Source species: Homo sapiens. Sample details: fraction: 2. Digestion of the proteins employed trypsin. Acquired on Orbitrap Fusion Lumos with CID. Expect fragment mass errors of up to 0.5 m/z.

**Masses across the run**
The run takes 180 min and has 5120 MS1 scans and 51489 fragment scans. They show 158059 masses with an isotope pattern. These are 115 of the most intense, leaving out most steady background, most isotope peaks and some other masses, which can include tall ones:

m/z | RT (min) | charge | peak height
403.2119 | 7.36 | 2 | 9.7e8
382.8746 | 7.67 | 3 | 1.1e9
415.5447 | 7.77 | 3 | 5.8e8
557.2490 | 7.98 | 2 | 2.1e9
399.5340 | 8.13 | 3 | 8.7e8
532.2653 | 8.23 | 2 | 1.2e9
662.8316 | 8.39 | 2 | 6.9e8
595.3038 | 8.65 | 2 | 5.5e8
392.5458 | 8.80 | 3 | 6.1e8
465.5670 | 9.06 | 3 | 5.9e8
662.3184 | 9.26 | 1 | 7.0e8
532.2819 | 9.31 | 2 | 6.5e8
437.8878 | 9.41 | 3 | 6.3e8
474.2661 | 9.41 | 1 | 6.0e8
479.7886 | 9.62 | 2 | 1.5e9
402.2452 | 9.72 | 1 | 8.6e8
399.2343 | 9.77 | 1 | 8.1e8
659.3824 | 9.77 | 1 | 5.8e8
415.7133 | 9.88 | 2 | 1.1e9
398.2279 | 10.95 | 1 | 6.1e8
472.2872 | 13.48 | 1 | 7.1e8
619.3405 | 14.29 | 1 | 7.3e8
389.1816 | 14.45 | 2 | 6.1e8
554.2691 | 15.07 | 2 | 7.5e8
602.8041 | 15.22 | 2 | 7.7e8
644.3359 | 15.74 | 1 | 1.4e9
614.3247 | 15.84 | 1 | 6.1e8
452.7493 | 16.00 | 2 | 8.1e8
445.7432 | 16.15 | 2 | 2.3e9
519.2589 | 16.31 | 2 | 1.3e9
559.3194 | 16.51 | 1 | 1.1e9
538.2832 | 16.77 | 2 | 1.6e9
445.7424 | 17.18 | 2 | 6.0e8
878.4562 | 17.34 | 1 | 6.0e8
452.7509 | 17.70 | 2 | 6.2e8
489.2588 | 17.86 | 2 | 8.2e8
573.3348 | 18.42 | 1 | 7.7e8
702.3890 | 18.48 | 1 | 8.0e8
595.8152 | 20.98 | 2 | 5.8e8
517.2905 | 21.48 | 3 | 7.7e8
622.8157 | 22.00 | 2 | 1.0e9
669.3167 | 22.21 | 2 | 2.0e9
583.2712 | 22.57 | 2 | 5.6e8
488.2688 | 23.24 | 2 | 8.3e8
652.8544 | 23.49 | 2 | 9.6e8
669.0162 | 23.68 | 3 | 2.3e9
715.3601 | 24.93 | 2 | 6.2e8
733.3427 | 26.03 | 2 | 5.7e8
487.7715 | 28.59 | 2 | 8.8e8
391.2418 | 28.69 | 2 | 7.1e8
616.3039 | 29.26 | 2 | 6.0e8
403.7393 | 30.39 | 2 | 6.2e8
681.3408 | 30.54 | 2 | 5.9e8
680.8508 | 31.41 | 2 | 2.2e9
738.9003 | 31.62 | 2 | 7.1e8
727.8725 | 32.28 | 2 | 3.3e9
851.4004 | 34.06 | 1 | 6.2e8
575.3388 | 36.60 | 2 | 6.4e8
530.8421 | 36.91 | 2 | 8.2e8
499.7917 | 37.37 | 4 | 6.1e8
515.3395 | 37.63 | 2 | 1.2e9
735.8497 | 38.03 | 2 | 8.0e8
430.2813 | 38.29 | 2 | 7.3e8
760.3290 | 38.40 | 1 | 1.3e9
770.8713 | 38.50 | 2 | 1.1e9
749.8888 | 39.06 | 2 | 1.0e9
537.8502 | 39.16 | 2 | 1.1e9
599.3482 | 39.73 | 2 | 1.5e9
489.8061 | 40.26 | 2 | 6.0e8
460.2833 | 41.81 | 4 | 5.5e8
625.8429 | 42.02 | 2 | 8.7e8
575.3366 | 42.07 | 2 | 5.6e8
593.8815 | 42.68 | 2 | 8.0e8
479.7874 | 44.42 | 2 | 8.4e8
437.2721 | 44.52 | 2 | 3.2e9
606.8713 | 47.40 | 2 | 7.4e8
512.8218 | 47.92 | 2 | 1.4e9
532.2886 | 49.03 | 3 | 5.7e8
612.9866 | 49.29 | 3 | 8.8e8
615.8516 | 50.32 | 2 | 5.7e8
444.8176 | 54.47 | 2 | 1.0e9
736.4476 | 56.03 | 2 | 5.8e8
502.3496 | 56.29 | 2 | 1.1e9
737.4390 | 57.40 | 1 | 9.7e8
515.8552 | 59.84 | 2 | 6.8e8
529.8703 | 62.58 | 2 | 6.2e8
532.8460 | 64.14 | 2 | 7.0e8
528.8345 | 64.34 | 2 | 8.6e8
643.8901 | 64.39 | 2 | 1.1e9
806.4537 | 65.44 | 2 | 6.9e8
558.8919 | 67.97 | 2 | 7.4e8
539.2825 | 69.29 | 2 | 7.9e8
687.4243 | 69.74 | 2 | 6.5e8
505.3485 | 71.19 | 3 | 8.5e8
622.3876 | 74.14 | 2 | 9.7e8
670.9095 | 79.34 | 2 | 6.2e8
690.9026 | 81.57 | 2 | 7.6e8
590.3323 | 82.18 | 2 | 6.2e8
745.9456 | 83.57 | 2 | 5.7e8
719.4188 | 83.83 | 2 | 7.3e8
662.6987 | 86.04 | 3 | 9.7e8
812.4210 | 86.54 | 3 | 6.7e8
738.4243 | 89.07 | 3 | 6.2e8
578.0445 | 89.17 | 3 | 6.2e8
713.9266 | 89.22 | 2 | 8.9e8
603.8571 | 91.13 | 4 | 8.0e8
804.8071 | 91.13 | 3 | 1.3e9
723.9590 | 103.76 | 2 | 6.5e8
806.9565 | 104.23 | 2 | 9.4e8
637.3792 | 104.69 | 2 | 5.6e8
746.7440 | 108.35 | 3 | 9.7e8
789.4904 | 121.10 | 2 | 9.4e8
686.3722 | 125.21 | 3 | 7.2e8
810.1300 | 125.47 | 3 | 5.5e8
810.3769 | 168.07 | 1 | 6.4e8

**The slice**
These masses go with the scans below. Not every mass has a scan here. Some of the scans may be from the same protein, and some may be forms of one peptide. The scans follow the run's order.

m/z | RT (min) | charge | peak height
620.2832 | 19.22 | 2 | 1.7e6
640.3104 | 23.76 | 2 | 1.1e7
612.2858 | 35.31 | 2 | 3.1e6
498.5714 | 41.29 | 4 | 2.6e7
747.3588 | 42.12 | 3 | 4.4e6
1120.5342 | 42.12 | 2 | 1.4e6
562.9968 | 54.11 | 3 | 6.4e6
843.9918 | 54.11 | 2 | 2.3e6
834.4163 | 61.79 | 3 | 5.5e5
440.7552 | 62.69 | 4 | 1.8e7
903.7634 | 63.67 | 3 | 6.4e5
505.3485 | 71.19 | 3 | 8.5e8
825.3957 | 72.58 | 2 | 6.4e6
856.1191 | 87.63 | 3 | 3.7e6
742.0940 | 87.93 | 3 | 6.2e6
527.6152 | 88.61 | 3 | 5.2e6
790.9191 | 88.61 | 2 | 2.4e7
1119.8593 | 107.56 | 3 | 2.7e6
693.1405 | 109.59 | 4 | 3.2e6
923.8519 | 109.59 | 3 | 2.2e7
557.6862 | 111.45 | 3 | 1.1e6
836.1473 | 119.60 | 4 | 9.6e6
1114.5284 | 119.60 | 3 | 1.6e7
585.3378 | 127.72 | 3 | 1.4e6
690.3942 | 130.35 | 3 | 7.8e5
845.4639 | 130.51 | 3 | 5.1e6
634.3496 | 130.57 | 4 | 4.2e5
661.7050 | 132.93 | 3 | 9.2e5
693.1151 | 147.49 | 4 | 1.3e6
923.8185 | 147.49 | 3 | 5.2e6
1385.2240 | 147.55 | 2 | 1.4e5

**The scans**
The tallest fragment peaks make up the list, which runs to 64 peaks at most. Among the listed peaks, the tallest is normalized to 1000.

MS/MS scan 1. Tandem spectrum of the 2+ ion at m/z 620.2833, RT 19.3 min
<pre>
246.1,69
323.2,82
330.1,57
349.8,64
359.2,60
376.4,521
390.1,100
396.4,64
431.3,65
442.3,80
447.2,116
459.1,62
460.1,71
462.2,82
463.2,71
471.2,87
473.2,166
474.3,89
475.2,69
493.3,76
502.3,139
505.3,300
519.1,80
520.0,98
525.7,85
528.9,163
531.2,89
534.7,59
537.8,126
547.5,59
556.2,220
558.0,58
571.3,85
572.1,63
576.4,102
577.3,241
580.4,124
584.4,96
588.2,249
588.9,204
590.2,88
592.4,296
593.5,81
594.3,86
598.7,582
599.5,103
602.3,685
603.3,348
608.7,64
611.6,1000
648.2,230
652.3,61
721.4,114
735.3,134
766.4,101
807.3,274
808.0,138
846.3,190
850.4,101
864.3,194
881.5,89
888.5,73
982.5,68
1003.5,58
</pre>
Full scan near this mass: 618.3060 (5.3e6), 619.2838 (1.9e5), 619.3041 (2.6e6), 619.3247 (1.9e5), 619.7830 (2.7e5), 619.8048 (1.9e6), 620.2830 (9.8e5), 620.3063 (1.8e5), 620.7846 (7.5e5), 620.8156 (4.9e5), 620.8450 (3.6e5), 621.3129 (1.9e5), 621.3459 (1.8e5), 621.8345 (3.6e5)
Likeliest peptide: [+42.0106]-M[+15.9949]EAEESEK[+229.1629]
How sure: 0.99
Protein: Activator of basal transcription 1 (ABT1, Q9ULW3)
Peak annotations: {"376.4": "y1", "390.1": "b3", "505.3": "y2", "519.1": "b4", "525.7": "y7 2+", "592.4": "y3", "593.5": "y3 isotope", "611.6": "parent-H2O 2+", "648.2": "b5", "721.4": "y4", "735.3": "b6", "846.3": "b7-H2O", "850.4": "y5", "864.3": "b7"}

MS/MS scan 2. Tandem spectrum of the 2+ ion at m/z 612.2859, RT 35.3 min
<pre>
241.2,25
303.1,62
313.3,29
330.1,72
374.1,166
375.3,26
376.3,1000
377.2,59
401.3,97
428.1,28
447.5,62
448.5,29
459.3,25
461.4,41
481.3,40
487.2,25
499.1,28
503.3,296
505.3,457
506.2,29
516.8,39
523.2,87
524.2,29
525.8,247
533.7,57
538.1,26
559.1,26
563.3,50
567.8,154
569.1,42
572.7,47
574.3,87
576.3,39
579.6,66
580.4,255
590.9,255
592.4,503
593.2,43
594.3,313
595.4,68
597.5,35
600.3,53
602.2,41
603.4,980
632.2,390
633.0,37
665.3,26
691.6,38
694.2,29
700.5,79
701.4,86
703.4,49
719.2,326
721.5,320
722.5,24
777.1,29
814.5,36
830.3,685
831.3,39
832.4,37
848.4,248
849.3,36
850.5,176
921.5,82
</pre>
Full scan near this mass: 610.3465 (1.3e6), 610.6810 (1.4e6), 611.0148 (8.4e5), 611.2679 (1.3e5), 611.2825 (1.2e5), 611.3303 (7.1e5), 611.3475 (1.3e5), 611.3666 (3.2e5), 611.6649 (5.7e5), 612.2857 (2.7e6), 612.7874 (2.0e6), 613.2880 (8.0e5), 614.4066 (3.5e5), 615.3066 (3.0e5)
Compared with scan 1, this peptide measures about 15.99 Da lighter. The peaks in common include scan 1's y1, y2, y3, y4, y5 and y7 2+. Moved by the same mass: that scan's b3 to 374.1, b4 to 503.3, b5 to 632.2, b6 to 719.2, b7 to 848.4.
Likeliest peptide: [+42.0106]-MEAEESEK[+229.1629]
How sure: 0.99
Protein: Activator of basal transcription 1 (ABT1, Q9ULW3)
Peak annotations: {"303.1": "b2", "374.1": "b3", "375.3": "b3 isotope", "376.3": "y1", "377.2": "y1 isotope", "503.3": "b4", "505.3": "y2", "506.2": "y2 isotope", "525.8": "y7 2+", "574.3": "y3-H2O", "592.4": "y3", "593.2": "y3 isotope", "603.4": "parent-H2O 2+", "632.2": "b5", "703.4": "y4-H2O", "719.2": "b6", "721.5": "y4", "722.5": "y4 isotope", "830.3": "b7-H2O", "831.3": "b7-H2O isotope", "848.4": "b7", "849.3": "b7 isotope", "850.5": "y5", "921.5": "y6"}

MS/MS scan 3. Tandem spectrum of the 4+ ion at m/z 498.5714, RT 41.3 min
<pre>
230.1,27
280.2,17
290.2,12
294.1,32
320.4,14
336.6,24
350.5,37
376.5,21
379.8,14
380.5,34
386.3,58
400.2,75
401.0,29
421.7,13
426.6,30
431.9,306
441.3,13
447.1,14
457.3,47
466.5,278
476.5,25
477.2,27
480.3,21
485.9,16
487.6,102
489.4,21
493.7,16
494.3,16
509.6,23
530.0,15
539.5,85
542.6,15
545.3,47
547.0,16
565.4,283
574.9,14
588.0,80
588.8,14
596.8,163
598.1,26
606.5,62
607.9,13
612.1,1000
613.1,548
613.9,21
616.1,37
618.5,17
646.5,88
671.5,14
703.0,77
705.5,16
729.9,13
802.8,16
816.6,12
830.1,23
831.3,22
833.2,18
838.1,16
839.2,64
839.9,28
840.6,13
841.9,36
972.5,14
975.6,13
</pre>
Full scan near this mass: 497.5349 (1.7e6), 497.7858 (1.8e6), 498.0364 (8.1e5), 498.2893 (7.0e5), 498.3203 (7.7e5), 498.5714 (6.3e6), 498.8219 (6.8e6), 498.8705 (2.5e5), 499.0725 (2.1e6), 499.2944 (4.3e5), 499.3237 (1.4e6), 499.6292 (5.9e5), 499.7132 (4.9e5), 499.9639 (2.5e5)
Likeliest peptide: [+229.1629]-K[+229.1629]LVNTDK[+229.1629]EK[+229.1629]
How sure: 0.99
Protein: Protein transport protein Sec24D (SEC24D, O94855)
Peak annotations: {"431.9": "y3 2+", "457.3": "b4 2+", "489.4": "y4 2+", "539.5": "b8 3+ or y5 2+", "565.4": "b6 2+", "596.8": "y6 2+", "646.5": "y7 2+", "703.0": "y8 2+"}

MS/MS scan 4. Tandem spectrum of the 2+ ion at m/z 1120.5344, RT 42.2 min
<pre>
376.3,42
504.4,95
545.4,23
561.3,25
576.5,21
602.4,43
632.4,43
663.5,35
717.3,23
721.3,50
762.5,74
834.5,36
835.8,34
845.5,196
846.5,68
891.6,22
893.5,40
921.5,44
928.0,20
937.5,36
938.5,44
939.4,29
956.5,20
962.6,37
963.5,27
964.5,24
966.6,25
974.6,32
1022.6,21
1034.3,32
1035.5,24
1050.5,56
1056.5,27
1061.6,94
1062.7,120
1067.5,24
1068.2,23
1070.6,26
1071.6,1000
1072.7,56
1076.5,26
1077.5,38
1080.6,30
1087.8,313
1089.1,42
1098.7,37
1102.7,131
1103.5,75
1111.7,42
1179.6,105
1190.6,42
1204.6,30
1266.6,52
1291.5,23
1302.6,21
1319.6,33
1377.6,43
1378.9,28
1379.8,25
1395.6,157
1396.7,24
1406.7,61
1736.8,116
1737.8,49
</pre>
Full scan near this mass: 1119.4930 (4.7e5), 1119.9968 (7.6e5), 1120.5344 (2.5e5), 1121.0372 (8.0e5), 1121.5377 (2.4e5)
Likeliest peptide: [+229.1629]-TTEC[+57.0215]ISEESEPEDQK[+229.1629]
How sure: 0.99
Protein: GrpE protein homolog 2, mitochondrial (GRPEL2, Q8TAA5)
Peak annotations: {"376.3": "y1", "504.4": "y2", "561.3": "b3", "602.4": "y3-NH3", "721.3": "b4", "834.5": "b5", "845.5": "y5", "846.5": "y5 isotope", "893.5": "a6", "921.5": "b6", "956.5": "y6-H2O", "974.6": "y6", "1022.6": "a7", "1050.5": "b7", "1061.6": "y7", "1111.7": "parent-H2O 2+", "1179.6": "b8", "1190.6": "y8", "1266.6": "b9", "1302.6": "y9-NH3", "1319.6": "y9", "1377.6": "b10-H2O", "1395.6": "b10", "1396.7": "b10 isotope", "1406.7": "y10", "1736.8": "b13", "1737.8": "b13 isotope"}

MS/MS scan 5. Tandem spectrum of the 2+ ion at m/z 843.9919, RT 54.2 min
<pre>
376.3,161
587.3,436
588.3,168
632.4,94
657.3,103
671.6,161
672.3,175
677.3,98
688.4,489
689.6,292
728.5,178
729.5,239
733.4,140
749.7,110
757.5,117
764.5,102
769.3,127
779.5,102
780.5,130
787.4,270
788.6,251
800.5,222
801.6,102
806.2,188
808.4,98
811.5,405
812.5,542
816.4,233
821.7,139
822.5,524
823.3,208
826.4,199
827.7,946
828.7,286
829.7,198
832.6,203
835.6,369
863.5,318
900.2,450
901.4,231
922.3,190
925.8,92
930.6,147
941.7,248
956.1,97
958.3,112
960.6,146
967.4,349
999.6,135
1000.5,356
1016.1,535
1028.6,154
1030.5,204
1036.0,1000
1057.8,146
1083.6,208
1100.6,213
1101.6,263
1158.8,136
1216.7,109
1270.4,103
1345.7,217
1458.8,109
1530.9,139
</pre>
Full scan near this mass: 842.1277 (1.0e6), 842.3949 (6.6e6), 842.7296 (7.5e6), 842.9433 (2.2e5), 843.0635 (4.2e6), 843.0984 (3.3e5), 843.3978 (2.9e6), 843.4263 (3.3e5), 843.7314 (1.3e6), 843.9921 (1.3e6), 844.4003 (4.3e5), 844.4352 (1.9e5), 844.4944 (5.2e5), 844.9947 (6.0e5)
Likeliest peptide: [+229.1629]-LEGQATAVTPNK[+229.1629]
How sure: 0.99
Protein: Oxysterol-binding protein-related protein 11 (OSBPL11, Q9BXB4)
Peak annotations: {"376.3": "y1", "587.3": "y3", "588.3": "y3 isotope", "657.3": "b4", "688.4": "y4", "728.5": "b5", "787.4": "y5", "811.5": "b6-H2O", "900.2": "b7", "901.4": "b7 isotope", "999.6": "b8", "1030.5": "y8", "1083.6": "b9-NH3", "1100.6": "b9", "1158.8": "y9"}

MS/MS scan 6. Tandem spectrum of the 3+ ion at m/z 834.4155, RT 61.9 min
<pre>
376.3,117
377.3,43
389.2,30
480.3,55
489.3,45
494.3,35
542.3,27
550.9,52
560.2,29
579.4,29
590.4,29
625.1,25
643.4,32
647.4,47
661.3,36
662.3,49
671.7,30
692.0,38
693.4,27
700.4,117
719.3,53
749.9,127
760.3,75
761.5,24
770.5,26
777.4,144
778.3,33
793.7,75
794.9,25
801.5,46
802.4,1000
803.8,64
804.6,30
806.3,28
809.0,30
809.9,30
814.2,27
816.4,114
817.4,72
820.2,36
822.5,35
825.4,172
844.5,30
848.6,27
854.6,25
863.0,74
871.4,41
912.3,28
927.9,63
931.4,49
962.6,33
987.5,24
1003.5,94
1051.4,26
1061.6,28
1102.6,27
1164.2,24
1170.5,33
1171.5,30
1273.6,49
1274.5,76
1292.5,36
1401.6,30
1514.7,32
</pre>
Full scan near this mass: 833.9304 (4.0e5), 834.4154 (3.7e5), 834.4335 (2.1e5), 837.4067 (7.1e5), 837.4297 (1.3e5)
Likeliest peptide: [+229.1629]-YC[+57.0215]SHPLLGQNVENISQQER
How sure: 0.99
Protein: Folliculin-interacting protein 1 (FNIP1, Q8TF40)
Peak annotations: {"542.3": "y4-H2O", "560.2": "y4", "643.4": "b9 2+", "647.4": "y5", "700.4": "b10 2+", "749.9": "b11 2+", "760.3": "y6", "777.4": "b4", "778.3": "b4 isotope", "871.4": "b13 2+", "931.4": "y16 2+", "987.5": "b6", "1003.5": "y8", "1102.6": "y9", "1164.2": "b18 2+", "1401.6": "y12", "1514.7": "y13"}

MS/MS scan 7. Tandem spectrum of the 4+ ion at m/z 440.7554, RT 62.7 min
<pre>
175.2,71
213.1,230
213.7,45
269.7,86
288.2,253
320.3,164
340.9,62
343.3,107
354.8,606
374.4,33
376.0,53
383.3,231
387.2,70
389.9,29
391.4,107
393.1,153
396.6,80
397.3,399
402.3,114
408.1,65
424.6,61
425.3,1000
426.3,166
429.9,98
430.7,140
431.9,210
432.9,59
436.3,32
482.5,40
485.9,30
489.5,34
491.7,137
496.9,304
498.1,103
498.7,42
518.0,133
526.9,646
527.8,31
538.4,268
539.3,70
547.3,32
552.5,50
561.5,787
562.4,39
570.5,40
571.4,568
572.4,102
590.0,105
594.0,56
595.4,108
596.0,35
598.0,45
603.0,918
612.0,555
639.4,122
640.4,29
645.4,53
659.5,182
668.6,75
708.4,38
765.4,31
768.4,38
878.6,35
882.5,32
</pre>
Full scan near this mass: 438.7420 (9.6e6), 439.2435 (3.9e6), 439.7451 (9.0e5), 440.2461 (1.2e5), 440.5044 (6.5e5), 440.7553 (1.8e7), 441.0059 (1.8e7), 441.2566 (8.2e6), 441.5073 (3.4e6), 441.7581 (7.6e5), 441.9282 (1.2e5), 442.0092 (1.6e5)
Likeliest peptide: [+229.1629]-LVEHGLNETIHIR
How sure: 0.99
Protein: Nucleoporin p54 (NUP54, Q7Z3B4)
Peak annotations: {"175.2": "y1", "269.7": "y4 2+", "288.2": "y2", "320.3": "y5 2+", "343.3": "b1", "354.8": "b4 2+", "383.3": "b5 2+", "397.3": "y10 3+", "425.3": "y3", "426.3": "y3 isotope", "491.7": "b11 3+", "496.9": "b7 2+", "518.0": "y9-H2O 2+", "526.9": "y9 2+", "538.4": "y4", "539.3": "y4 isotope", "561.5": "b8 2+", "571.4": "b3", "572.4": "b3 isotope", "595.4": "y10 2+", "603.0": "b9-H2O 2+", "612.0": "b9 2+", "639.4": "y5", "640.4": "y5 isotope", "659.5": "b10-H2O 2+", "668.6": "b10 2+", "708.4": "b4", "765.4": "b5", "768.4": "y6", "878.6": "b6", "882.5": "y7"}

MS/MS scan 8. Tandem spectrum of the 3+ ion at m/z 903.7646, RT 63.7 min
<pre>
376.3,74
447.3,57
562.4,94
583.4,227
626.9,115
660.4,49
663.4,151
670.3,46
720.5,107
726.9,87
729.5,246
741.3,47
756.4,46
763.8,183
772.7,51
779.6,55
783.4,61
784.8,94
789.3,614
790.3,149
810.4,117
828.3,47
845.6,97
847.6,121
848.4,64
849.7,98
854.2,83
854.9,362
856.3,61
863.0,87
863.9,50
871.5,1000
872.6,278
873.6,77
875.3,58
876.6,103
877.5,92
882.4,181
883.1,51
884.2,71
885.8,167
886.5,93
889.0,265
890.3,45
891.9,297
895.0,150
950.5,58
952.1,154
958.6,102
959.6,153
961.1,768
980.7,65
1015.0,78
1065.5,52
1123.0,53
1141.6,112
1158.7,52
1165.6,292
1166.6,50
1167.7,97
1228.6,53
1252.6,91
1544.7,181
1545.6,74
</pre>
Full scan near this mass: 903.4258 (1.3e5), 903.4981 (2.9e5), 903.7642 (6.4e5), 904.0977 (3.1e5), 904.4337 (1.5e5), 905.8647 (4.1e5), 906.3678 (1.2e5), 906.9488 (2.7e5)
Likeliest peptide: [+229.1629]-EDGEEPPGTSQTSPEEFTDAK[+229.1629]
How sure: 0.99
Protein: U3 small nucleolar RNA-associated protein 25 homolog (UTP25, Q68CQ4)
Peak annotations: {"376.3": "y1", "447.3": "y2", "562.4": "y3", "583.4": "y8 2+", "626.9": "y9 2+", "660.4": "b4", "663.4": "y4", "720.5": "b12-H2O 2+", "729.5": "b12 2+", "741.3": "y11 2+", "763.8": "b13-H2O 2+", "784.8": "y12 2+", "789.3": "b5", "790.3": "b5 isotope", "810.4": "y5", "854.9": "y14-H2O 2+", "885.8": "b15 2+", "950.5": "b16 2+", "952.1": "y16-H2O 2+", "961.1": "y16 2+", "1015.0": "b17-H2O 2+", "1065.5": "b18-H2O 2+", "1123.0": "b19-H2O 2+", "1141.6": "b9", "1158.7": "b20-H2O 2+", "1165.6": "y8", "1166.6": "y8 isotope", "1167.7": "b20 2+", "1228.6": "b10", "1252.6": "y9", "1544.7": "b13", "1545.6": "b13 isotope"}

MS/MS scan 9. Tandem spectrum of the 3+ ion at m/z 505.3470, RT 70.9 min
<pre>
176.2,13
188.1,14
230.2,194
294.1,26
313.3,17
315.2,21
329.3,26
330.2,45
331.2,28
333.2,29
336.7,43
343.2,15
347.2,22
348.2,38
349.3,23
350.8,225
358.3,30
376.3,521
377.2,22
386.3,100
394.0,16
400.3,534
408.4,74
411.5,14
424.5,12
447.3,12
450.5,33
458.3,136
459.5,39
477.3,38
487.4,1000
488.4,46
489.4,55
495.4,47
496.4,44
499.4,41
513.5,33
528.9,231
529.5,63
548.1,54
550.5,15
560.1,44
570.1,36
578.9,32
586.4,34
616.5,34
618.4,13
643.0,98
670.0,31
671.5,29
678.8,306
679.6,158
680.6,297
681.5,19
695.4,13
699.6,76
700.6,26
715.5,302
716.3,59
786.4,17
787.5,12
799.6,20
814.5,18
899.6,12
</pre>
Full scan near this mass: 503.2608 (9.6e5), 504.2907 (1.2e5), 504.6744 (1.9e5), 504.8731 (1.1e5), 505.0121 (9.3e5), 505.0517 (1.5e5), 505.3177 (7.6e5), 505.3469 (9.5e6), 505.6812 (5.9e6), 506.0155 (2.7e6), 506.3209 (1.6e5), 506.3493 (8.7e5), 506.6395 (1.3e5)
Likeliest peptide: [+229.1629]-K[+229.1629]IVPELK[+229.1629]
How sure: 0.99
Protein: RNA polymerase II subunit A C-terminal domain phosphatase (CTDP1, Q9Y5B0)
Peak annotations: {"350.8": "b2 2+", "376.3": "y1", "377.2": "y1 isotope", "400.3": "b3 2+", "489.4": "y2", "513.5": "b5 2+", "570.1": "b6 2+", "715.5": "y4", "716.3": "y4 isotope", "799.6": "b3", "814.5": "y5"}

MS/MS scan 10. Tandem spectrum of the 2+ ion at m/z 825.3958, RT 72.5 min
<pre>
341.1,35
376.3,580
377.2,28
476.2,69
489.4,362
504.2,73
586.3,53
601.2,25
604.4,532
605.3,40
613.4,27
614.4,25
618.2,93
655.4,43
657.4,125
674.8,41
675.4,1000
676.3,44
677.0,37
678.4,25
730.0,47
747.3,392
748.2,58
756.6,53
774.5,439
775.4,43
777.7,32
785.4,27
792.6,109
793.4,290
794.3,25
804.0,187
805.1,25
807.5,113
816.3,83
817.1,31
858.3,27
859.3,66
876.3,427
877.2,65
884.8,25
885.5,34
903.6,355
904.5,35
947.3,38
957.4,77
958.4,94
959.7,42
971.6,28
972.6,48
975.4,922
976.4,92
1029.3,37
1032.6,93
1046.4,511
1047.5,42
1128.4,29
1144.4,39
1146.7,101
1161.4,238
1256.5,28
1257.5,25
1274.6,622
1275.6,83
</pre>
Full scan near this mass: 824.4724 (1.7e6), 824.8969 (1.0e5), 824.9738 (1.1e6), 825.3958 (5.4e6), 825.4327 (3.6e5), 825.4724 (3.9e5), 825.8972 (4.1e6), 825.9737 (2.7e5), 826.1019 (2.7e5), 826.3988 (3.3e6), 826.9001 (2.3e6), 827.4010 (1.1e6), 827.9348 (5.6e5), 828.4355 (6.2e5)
Likeliest peptide: no peptide assigned

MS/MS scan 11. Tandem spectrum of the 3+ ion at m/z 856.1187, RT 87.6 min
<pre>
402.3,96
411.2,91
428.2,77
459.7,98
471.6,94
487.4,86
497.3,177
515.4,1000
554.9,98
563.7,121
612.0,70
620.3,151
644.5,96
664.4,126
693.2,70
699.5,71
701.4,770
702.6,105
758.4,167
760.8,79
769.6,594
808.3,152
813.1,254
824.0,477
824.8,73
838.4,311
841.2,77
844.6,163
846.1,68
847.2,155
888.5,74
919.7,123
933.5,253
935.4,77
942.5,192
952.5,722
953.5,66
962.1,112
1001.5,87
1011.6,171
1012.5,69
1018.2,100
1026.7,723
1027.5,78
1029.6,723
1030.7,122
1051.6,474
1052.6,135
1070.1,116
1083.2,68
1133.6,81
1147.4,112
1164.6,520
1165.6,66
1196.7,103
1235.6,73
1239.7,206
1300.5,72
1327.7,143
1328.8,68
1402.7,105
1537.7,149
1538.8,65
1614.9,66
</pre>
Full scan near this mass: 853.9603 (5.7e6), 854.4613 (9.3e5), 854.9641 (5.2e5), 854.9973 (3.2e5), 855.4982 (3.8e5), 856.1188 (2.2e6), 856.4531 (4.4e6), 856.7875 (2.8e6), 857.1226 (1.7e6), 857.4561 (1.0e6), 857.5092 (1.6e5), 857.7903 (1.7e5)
Likeliest peptide: [+229.1629]-ATIPSNESPLYLVNHGESGPVR
How sure: 0.99
Protein: Protein transport protein Sec24D (SEC24D, O94855)
Peak annotations: {"402.3": "b2", "428.2": "y4", "487.4": "a3", "497.3": "b3-H2O or y5-H2O", "515.4": "b3 or y5", "620.3": "b10 2+", "644.5": "y6", "664.4": "y12 2+", "699.5": "b5", "701.4": "y7", "702.6": "y7 isotope", "758.4": "b12 2+", "769.6": "y14 2+", "808.3": "b13 2+", "813.1": "y15 2+", "838.4": "y8", "933.5": "b15 2+", "935.4": "y9-NH3", "942.5": "b7", "952.5": "y9", "953.5": "y9 isotope", "962.1": "b16 2+", "1011.6": "b8-H2O", "1026.7": "y19 2+ or b17 2+", "1029.6": "b8", "1030.7": "b8 isotope", "1051.6": "y10", "1052.6": "y10 isotope", "1070.1": "b18 2+", "1083.2": "y20 2+", "1133.6": "y21 2+", "1147.4": "b20 2+", "1164.6": "y11", "1165.6": "y11 isotope", "1196.7": "b21 2+", "1239.7": "b10", "1327.7": "y12", "1328.8": "y12 isotope", "1402.7": "b11", "1537.7": "y14", "1538.8": "y14 isotope", "1614.9": "b13"}

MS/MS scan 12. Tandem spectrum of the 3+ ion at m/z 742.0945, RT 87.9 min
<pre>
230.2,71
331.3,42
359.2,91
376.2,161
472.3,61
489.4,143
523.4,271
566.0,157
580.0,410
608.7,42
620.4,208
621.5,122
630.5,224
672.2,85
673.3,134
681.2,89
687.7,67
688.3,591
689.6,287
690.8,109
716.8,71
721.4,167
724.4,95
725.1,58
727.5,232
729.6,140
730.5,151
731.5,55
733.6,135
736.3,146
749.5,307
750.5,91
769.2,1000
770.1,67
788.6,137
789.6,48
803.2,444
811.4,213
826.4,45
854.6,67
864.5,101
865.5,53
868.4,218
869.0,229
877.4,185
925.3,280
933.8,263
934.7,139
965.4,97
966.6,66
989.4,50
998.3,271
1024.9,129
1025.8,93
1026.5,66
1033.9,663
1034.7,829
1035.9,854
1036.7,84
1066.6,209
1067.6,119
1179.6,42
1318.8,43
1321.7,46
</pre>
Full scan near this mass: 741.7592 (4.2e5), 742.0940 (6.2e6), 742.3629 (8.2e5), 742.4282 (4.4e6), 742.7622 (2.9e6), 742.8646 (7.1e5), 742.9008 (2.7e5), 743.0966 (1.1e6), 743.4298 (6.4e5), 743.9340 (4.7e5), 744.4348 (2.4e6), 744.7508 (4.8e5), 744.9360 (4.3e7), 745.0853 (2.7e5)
Likeliest peptide: [+229.1629]-EITDK[+229.1629]ITTDEMIK[+229.1629]
How sure: 0.99
Protein: Sister chromatid cohesion protein PDS5 homolog A (PDS5A, Q29RF7)
Peak annotations: {"331.3": "a1", "359.2": "b1", "376.2": "y1", "472.3": "b2", "489.4": "y2", "523.4": "b5 2+", "580.0": "b6 2+", "620.4": "y3", "630.5": "b7 2+", "681.2": "b8 2+", "688.3": "b4", "729.6": "b9-H2O 2+", "736.3": "parent-H2O 3+", "749.5": "y4", "750.5": "y4 isotope", "769.2": "y9 2+", "803.2": "b10 2+", "826.4": "y10 2+", "864.5": "y5", "865.5": "y5 isotope", "877.4": "y11 2+", "925.3": "b12 2+", "933.8": "y12 2+", "965.4": "y6", "966.6": "y6 isotope", "1066.6": "y7", "1067.6": "y7 isotope", "1179.6": "y8"}

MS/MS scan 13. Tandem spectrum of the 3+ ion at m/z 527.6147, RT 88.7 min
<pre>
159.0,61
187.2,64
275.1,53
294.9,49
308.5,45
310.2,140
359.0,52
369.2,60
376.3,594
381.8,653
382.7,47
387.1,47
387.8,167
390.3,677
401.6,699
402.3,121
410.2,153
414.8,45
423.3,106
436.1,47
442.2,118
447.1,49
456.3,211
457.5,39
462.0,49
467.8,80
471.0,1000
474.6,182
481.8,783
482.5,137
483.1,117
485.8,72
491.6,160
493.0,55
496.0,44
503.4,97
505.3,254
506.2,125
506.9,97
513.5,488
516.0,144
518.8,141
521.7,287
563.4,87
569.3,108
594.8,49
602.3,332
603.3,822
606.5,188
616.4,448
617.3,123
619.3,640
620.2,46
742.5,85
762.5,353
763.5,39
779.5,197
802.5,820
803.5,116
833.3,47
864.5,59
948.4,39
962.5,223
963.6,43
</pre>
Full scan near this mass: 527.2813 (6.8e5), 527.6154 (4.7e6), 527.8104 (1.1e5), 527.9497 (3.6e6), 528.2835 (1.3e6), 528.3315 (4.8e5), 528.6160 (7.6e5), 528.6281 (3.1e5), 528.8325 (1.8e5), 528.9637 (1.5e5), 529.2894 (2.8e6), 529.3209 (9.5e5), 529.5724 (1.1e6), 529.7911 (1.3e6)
Likeliest peptide: [+229.1629]-IC[+57.0215]LWC[+57.0215]NEK[+229.1629]
How sure: 0.99
Protein: Cytoplasmic 60S subunit biogenesis factor ZNF622 (ZNF622, Q969S3)
Peak annotations: {"159.0": "immonium W", "310.2": "y3 2+", "376.3": "y1", "390.3": "y4 2+", "401.6": "b4 2+", "481.8": "b5 2+", "483.1": "y5 2+", "503.4": "b2", "505.3": "y2", "521.7": "parent-H2O 3+", "603.3": "b7 2+", "616.4": "b3", "617.3": "b3 isotope", "619.3": "y3", "620.2": "y3 isotope", "779.5": "y4", "802.5": "b4", "803.5": "b4 isotope", "948.4": "y5-NH3", "962.5": "b5", "963.6": "b5 isotope"}

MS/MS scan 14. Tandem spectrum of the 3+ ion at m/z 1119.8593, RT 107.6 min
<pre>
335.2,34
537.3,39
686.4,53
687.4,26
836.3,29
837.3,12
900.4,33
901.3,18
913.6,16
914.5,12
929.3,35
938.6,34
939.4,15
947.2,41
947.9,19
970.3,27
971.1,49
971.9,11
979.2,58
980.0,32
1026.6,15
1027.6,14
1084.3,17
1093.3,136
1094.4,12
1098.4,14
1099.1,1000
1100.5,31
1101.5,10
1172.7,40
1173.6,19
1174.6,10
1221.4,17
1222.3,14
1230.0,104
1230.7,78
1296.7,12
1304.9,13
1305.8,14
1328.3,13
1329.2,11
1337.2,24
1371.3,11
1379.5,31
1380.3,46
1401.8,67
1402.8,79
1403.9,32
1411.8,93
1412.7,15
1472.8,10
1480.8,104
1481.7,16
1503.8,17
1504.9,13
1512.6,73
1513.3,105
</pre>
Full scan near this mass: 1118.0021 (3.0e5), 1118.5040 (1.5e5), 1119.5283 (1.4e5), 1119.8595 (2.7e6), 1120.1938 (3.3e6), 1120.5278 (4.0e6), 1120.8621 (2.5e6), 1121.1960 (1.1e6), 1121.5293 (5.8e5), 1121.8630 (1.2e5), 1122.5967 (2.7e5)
Likeliest peptide: [+229.1629]-NLNDQVLFIDQGNRPLFEDM[+15.9949]TDSDC[+57.0215]R
How sure: 0.90
Protein: Interleukin-18 (IL18, Q14116)
Peak annotations: {"335.2": "y2", "537.3": "y4", "686.4": "b4", "687.4": "b4 isotope", "900.4": "y7", "901.3": "y7 isotope", "913.6": "b6", "914.5": "b6 isotope", "929.3": "b14 2+", "979.2": "y16 2+", "1093.3": "y18 2+", "1230.0": "b19 2+", "1401.8": "b10"}

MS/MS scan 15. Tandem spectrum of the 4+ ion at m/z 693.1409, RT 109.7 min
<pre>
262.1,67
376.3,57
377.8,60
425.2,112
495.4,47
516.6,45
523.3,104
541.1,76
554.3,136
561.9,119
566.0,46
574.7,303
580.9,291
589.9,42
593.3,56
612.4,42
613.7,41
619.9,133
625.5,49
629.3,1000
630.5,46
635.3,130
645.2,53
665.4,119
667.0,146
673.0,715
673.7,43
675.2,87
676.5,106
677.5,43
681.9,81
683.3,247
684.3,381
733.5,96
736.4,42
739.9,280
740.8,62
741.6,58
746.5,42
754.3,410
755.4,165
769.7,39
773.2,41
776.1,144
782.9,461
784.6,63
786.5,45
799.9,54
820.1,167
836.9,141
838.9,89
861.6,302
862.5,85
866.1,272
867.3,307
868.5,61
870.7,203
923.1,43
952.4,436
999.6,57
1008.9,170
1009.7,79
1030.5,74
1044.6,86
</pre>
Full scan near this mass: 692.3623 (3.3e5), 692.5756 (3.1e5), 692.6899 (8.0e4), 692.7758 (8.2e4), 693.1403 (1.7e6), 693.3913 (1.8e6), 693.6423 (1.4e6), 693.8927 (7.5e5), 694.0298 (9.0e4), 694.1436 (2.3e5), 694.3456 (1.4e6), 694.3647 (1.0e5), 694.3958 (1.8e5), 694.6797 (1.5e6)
Likeliest peptide: [+229.1629]-IIK[+229.1629]PVLTQESATYIAEEYSR
How sure: 0.99
Protein: DNA replication licensing factor MCM3 (MCM3, P25205)
Peak annotations: {"262.1": "y2", "377.8": "y6 2+", "425.2": "y3", "554.3": "y4", "561.9": "b6 2+", "612.4": "b7 2+", "645.2": "y11 2+", "665.4": "y5-H2O", "676.5": "b8 2+", "683.3": "y5", "736.4": "y6-H2O", "754.3": "y6", "755.4": "y6 isotope", "784.6": "b10 2+", "820.1": "b11 2+", "861.6": "b12-H2O 2+", "867.3": "y7", "868.5": "y7 isotope", "870.7": "b12 2+", "952.4": "b13 2+", "1008.9": "b14 2+", "1030.5": "y8", "1044.6": "b15 2+"}

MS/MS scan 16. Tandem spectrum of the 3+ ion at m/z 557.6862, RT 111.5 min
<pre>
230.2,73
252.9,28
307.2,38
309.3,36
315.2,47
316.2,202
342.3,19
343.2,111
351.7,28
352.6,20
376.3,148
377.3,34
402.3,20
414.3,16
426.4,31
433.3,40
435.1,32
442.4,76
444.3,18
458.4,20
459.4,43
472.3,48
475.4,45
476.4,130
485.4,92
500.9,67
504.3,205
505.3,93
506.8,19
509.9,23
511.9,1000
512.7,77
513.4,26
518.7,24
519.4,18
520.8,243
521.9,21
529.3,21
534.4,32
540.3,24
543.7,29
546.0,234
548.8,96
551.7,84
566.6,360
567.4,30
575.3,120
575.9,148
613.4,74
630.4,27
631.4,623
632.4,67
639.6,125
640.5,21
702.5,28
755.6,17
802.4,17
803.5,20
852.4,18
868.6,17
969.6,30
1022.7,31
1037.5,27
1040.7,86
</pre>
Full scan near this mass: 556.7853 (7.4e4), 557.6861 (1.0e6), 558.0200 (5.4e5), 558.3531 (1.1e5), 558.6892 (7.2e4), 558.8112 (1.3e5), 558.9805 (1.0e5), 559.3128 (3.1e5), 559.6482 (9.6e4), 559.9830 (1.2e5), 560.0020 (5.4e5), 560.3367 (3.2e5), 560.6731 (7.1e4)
Likeliest peptide: [+229.1629]-AIEVLLTAPTGK[+229.1629]
How sure: 0.99
Protein: DNA helicase B (HELB, Q8NG08)
Peak annotations: {"316.2": "y4 2+", "376.3": "y1", "377.3": "y1 isotope", "414.3": "b2", "433.3": "y2", "476.4": "b7-H2O 2+", "485.4": "b7 2+", "511.9": "b8-H2O 2+", "520.8": "b8 2+", "534.4": "y3", "551.7": "parent-H2O 3+", "613.4": "y4-H2O", "631.4": "y4", "632.4": "y4 isotope", "639.6": "b11-H2O 2+", "702.5": "y5", "755.6": "b5", "803.5": "y6", "868.6": "b6", "969.6": "b7", "1022.7": "b8-H2O", "1040.7": "b8"}

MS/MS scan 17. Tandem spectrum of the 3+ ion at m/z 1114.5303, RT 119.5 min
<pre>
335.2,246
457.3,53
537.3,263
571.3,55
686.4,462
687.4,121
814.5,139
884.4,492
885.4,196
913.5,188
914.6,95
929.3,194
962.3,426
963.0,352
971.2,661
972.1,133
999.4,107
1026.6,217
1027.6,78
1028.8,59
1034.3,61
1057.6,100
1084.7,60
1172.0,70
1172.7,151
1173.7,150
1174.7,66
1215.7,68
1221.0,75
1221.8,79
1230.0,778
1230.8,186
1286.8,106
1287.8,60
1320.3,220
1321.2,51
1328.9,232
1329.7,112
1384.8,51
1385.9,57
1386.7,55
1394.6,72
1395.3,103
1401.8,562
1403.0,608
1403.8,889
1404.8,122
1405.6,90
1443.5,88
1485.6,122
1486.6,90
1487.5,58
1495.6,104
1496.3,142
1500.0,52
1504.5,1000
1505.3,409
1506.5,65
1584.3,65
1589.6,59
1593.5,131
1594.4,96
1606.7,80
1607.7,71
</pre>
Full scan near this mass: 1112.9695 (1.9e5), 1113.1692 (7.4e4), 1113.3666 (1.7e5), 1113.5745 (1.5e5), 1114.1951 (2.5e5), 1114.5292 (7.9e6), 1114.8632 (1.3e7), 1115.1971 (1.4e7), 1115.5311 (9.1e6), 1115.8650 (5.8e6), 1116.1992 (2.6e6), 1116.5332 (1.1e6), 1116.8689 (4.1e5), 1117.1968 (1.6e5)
Compared with scan 14, the neutral mass is about 15.99 Da lighter. The peaks in common include scan 14's b4, b6, b10, b14 2+, b19 2+, y2 and y4. Shifted by that mass, divided by the ion's charge: scan 14's y7 to 884.4, y16 2+ to 971.2.
Likeliest peptide: [+229.1629]-NLNDQVLFIDQGNRPLFEDMTDSDC[+57.0215]R
How sure: 0.99
Protein: Interleukin-18 (IL18, Q14116)
Peak annotations: {"335.2": "y2", "457.3": "b2", "537.3": "y4", "571.3": "b3", "686.4": "b4", "687.4": "b4 isotope", "814.5": "b5", "884.4": "y7", "885.4": "y7 isotope", "913.5": "b6", "914.6": "b6 isotope", "929.3": "b14 2+", "971.2": "y16 2+", "999.4": "y8", "1026.6": "b7", "1027.6": "b7 isotope", "1034.3": "b16 2+", "1172.0": "b18 2+", "1230.0": "b19 2+", "1286.8": "b9", "1287.8": "b9 isotope", "1328.9": "y22 2+", "1384.8": "b10-NH3", "1401.8": "b10", "1403.0": "b22 2+", "1443.5": "y24 2+", "1485.6": "y12", "1486.6": "y12 isotope", "1500.0": "y25 2+", "1504.5": "b24 2+", "1584.3": "b25 2+"}

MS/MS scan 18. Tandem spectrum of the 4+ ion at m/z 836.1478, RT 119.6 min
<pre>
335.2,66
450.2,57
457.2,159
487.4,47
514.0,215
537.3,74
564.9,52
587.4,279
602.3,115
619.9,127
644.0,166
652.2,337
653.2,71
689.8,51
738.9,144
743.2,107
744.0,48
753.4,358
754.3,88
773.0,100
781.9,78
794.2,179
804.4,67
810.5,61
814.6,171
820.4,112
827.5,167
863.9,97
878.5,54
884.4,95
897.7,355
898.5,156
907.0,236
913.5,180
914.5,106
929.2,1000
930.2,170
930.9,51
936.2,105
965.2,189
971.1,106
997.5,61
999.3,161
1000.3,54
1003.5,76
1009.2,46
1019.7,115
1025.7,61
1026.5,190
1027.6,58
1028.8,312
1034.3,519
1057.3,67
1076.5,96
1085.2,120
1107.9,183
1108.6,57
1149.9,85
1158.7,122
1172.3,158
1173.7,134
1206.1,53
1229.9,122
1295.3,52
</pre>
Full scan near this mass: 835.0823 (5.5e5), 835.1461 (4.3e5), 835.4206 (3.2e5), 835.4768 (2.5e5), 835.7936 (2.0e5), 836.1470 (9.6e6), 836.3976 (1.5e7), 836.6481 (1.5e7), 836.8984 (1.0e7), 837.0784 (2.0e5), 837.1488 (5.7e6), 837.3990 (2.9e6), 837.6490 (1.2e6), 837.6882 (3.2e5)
The same neutral mass as scan 17, in a different charge state and at about the same time. Shared peaks include that scan's b16 2+, b18 2+, b19 2+, y2, y4, y7, y8 and y16 2+.
Likeliest peptide: [+229.1629]-NLNDQVLFIDQGNRPLFEDMTDSDC[+57.0215]R
How sure: 0.99
Protein: Interleukin-18 (IL18, Q14116)
Peak annotations: {"335.2": "y2", "450.2": "y3", "457.2": "b2", "537.3": "y4", "564.9": "y9 2+", "587.4": "b8 2+", "644.0": "b9 2+", "652.2": "y5", "653.2": "y5 isotope", "753.4": "y6", "754.3": "y6 isotope", "773.0": "y19 3+", "878.5": "y14 2+", "884.4": "y7", "907.0": "y15 2+", "913.5": "b6", "914.5": "b6 isotope", "929.2": "b14 2+", "971.1": "y16 2+", "999.3": "y8", "1000.3": "y8 isotope", "1026.5": "b7", "1027.6": "b7 isotope", "1028.8": "y17 2+", "1034.3": "b16 2+", "1085.2": "y18 2+", "1107.9": "b17 2+", "1158.7": "y19 2+", "1172.3": "b18 2+", "1173.7": "b8", "1206.1": "y20-H2O 2+", "1229.9": "b19 2+", "1295.3": "b20 2+"}

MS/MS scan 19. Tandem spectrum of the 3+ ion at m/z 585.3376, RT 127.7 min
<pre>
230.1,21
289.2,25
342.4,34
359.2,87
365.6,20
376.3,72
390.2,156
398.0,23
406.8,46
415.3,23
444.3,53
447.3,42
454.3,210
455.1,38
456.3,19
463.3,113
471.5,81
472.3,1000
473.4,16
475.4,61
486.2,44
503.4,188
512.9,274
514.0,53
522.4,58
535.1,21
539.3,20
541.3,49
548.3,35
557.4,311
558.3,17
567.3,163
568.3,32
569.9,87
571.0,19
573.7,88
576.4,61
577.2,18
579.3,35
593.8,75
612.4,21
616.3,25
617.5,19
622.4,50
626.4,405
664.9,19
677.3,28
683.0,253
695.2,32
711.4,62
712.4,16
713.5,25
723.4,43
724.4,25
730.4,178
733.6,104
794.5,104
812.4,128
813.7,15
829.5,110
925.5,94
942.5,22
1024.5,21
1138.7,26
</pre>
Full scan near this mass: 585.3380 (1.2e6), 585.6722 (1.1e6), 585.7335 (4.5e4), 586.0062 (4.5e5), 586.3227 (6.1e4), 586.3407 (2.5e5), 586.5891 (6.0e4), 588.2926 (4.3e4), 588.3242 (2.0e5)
Likeliest peptide: unidentified

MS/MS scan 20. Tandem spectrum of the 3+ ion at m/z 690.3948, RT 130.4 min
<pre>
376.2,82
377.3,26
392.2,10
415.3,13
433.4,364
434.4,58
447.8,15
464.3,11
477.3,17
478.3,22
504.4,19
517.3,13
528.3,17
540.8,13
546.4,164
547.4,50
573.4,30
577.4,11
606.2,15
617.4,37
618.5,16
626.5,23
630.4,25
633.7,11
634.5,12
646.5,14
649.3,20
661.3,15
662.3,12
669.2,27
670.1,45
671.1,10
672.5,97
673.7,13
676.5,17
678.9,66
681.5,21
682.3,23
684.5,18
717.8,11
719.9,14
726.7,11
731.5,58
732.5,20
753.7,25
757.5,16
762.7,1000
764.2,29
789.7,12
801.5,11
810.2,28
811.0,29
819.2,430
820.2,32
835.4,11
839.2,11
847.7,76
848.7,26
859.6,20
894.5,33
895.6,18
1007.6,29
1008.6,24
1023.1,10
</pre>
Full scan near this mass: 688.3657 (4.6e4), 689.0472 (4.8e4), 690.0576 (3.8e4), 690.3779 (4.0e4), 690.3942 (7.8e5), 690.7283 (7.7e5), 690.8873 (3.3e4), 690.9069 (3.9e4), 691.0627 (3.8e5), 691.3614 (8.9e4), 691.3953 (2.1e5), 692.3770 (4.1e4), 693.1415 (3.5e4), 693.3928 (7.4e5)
Likeliest peptide: [+229.1629]-QFLLYLDESNALGK[+229.1629]
How sure: 0.99
Protein: General transcription factor IIH subunit 5 (GTF2H5, Q6ZYL4)
Peak annotations: {"376.2": "y1", "377.3": "y1 isotope", "433.4": "y2", "434.4": "y2 isotope", "546.4": "y3", "547.4": "y3 isotope", "617.4": "y4", "626.5": "b8 2+", "762.7": "b11 2+", "819.2": "b12 2+", "894.5": "b5", "895.6": "b5 isotope", "1007.6": "b6", "1008.6": "b6 isotope"}

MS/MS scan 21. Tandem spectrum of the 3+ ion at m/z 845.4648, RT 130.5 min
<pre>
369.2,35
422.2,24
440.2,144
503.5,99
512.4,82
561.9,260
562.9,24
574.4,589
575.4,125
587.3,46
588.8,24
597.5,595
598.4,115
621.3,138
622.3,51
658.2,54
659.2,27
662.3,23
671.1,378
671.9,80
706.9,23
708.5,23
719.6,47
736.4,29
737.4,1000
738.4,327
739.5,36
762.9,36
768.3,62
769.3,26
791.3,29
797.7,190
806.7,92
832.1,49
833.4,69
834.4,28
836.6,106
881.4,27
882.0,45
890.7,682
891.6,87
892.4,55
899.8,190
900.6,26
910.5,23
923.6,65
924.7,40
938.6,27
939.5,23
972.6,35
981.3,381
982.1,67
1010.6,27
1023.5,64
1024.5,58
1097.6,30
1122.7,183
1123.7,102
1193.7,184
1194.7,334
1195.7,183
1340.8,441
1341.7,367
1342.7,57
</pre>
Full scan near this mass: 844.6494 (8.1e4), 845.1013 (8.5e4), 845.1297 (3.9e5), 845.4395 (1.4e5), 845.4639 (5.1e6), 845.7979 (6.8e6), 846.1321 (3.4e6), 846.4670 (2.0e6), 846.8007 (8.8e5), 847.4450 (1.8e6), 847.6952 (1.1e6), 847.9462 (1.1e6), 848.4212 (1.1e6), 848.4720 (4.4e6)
Likeliest peptide: [+229.1629]-YSDLTTLVAFPSSSVYPTK[+229.1629]
How sure: 0.99
Protein: DNA replication licensing factor MCM3 (MCM3, P25205)
Peak annotations: {"369.2": "y4 2+", "512.4": "b7 2+", "561.9": "b8 2+", "574.4": "y3", "575.4": "y3 isotope", "597.5": "b9 2+", "671.1": "b10 2+", "706.9": "y11 2+", "708.5": "b4", "737.4": "y4", "738.4": "y4 isotope", "762.9": "b12 2+", "797.7": "b13-H2O 2+", "806.7": "b13 2+", "836.6": "y5", "890.7": "b15-H2O 2+", "899.8": "b15 2+", "910.5": "b6", "923.6": "y6", "924.7": "y6 isotope", "981.3": "b16 2+", "1010.6": "y7", "1023.5": "b7", "1097.6": "y8", "1122.7": "b8", "1123.7": "b8 isotope", "1193.7": "b9", "1194.7": "y9", "1195.7": "y9 isotope", "1340.8": "b10"}

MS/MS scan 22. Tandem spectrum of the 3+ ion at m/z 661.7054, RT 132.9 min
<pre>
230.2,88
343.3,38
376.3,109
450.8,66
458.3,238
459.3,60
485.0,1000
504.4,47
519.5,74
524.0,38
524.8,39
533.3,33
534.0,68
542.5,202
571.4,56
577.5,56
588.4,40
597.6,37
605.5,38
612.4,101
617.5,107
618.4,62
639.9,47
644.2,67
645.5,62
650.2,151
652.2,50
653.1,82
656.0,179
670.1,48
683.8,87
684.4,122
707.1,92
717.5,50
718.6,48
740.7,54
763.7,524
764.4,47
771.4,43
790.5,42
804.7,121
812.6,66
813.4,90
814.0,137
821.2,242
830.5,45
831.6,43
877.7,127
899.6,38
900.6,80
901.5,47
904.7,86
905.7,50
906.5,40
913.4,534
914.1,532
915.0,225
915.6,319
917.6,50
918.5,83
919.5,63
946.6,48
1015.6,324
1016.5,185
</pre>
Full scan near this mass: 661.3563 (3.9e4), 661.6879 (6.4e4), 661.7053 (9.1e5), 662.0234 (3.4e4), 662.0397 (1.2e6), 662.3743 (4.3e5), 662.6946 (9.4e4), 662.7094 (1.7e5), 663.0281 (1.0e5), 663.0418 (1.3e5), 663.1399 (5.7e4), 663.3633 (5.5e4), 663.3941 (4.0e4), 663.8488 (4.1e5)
Likeliest peptide: [+229.1629]-LDIISEDISELQK[+229.1629] with a sodium ion in place of a proton (+21.982 Da); the site is not settled
How sure: 0.90
Protein: Nucleoporin p54 (NUP54, Q7Z3B4)
Peak annotations: {"343.3": "b1", "376.3": "y1", "450.8": "b6 2+", "458.3": "b2", "459.3": "b2 isotope", "485.0": "y6 2+", "504.4": "y2", "542.5": "y7 2+", "571.4": "b3", "617.5": "y3", "650.2": "y9 2+", "656.0": "parent-H2O 3+", "683.8": "b10 2+", "684.4": "b4", "707.1": "y10 2+", "763.7": "y11 2+", "771.4": "b5", "804.7": "b12 2+", "821.2": "y12 2+", "900.6": "b6", "901.5": "b6 isotope", "1015.6": "b7", "1016.5": "b7 isotope"}

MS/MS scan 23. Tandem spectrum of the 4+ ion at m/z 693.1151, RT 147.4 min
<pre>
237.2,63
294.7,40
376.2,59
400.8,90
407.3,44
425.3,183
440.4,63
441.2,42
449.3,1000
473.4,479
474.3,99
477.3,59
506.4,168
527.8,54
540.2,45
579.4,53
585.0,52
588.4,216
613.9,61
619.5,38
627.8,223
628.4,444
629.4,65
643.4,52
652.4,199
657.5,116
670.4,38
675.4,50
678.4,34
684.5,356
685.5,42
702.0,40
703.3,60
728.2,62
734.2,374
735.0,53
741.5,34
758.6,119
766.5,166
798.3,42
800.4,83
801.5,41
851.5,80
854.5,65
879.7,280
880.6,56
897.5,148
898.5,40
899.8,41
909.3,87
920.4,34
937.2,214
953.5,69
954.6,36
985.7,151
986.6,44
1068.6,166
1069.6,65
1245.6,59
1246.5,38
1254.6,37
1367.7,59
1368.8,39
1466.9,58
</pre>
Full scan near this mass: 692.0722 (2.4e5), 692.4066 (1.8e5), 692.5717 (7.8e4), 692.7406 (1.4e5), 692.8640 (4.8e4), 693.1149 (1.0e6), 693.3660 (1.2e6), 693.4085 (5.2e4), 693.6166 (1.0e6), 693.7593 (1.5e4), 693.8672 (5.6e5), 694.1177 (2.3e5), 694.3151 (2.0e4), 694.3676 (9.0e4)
Likeliest peptide: [+229.1629]-GLDIPEVDWIVQYDPPDDPK[+229.1629]
How sure: 0.99
Protein: ATP-dependent RNA helicase DDX18 (DDX18, Q9NVP1)
Peak annotations: {"237.2": "y2 2+", "294.7": "y3 2+", "376.2": "y1", "400.8": "y5 2+", "449.3": "y6 2+", "473.4": "y2", "474.3": "y2 isotope", "588.4": "y3", "627.8": "b9 2+", "628.4": "b4", "629.4": "b4 isotope", "652.4": "y9 2+", "675.4": "b10-H2O 2+", "684.5": "b10 2+", "702.0": "y10 2+", "703.3": "y4", "734.2": "b11 2+", "758.6": "y11 2+", "800.4": "y5", "801.5": "y5 isotope", "851.5": "y12 2+", "854.5": "b6", "879.7": "b13 2+", "897.5": "y6", "898.5": "y6 isotope", "909.3": "y13 2+", "937.2": "b14 2+", "953.5": "b7", "954.6": "b7 isotope", "985.7": "b15 2+", "1068.6": "b8", "1069.6": "b8 isotope", "1254.6": "b9", "1367.7": "b10", "1368.8": "b10 isotope", "1466.9": "b11"}

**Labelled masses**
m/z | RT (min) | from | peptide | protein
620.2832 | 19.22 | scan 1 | [+42.0106]-M[+15.9949]EAEESEK[+229.1629] | ABT1
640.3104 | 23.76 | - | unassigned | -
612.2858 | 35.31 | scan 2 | [+42.0106]-MEAEESEK[+229.1629] | ABT1
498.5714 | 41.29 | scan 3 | [+229.1629]-K[+229.1629]LVNTDK[+229.1629]EK[+229.1629] | SEC24D
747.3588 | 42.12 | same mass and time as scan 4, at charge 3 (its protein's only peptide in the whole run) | [+229.1629]-TTEC[+57.0215]ISEESEPEDQK[+229.1629] | GRPEL2 (rests on one peptide)
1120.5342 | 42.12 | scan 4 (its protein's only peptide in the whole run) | [+229.1629]-TTEC[+57.0215]ISEESEPEDQK[+229.1629] | GRPEL2 (rests on one peptide)
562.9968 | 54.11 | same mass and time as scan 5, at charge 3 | [+229.1629]-LEGQATAVTPNK[+229.1629] | OSBPL11
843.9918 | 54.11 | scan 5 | [+229.1629]-LEGQATAVTPNK[+229.1629] | OSBPL11
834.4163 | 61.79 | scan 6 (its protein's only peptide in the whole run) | [+229.1629]-YC[+57.0215]SHPLLGQNVENISQQER | FNIP1 (rests on one peptide)
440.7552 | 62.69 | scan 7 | [+229.1629]-LVEHGLNETIHIR | NUP54
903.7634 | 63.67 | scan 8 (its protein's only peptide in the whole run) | [+229.1629]-EDGEEPPGTSQTSPEEFTDAK[+229.1629] | UTP25 (rests on one peptide)
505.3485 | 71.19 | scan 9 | [+229.1629]-K[+229.1629]IVPELK[+229.1629] | CTDP1
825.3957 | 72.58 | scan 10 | unassigned | -
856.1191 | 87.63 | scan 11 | [+229.1629]-ATIPSNESPLYLVNHGESGPVR | SEC24D
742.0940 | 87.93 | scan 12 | [+229.1629]-EITDK[+229.1629]ITTDEMIK[+229.1629] | PDS5A
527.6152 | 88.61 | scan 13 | [+229.1629]-IC[+57.0215]LWC[+57.0215]NEK[+229.1629] | ZNF622
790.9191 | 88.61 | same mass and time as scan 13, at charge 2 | [+229.1629]-IC[+57.0215]LWC[+57.0215]NEK[+229.1629] | ZNF622
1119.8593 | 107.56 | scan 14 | [+229.1629]-NLNDQVLFIDQGNRPLFEDM[+15.9949]TDSDC[+57.0215]R | IL18
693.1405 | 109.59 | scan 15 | [+229.1629]-IIK[+229.1629]PVLTQESATYIAEEYSR | MCM3
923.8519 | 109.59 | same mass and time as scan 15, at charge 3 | [+229.1629]-IIK[+229.1629]PVLTQESATYIAEEYSR | MCM3
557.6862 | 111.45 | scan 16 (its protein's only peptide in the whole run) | [+229.1629]-AIEVLLTAPTGK[+229.1629] | HELB (rests on one peptide)
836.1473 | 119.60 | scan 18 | [+229.1629]-NLNDQVLFIDQGNRPLFEDMTDSDC[+57.0215]R | IL18
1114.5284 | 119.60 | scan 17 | [+229.1629]-NLNDQVLFIDQGNRPLFEDMTDSDC[+57.0215]R | IL18
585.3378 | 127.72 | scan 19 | unassigned | -
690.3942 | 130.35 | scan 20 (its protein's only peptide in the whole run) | [+229.1629]-QFLLYLDESNALGK[+229.1629] | GTF2H5 (rests on one peptide)
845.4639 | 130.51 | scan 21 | [+229.1629]-YSDLTTLVAFPSSSVYPTK[+229.1629] | MCM3
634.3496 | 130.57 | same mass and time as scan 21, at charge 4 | [+229.1629]-YSDLTTLVAFPSSSVYPTK[+229.1629] | MCM3
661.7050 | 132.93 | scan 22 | [+229.1629]-LDIISEDISELQK[+229.1629], carrying a sodium ion in place of a proton (+21.982 Da) at an undetermined site | NUP54
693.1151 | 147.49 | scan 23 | [+229.1629]-GLDIPEVDWIVQYDPPDDPK[+229.1629] | DDX18
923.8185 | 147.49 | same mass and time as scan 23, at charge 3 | [+229.1629]-GLDIPEVDWIVQYDPPDDPK[+229.1629] | DDX18
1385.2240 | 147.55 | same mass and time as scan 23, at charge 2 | [+229.1629]-GLDIPEVDWIVQYDPPDDPK[+229.1629] | DDX18

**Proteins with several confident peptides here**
- Scans 3 and 11: 2 peptides of Protein transport protein Sec24D (SEC24D, O94855). These scans cover residues 341-362 and 600-608 of its 1032 residues.
- Scans 7 and 22: 2 peptides of Nucleoporin p54 (NUP54, Q7Z3B4). These scans cover residues 351-363 and 490-502 of its 507 residues.
- Scans 15 and 21: 2 peptides of DNA replication licensing factor MCM3 (MCM3, P25205). These scans cover residues 159-177 and 577-596 of its 808 residues.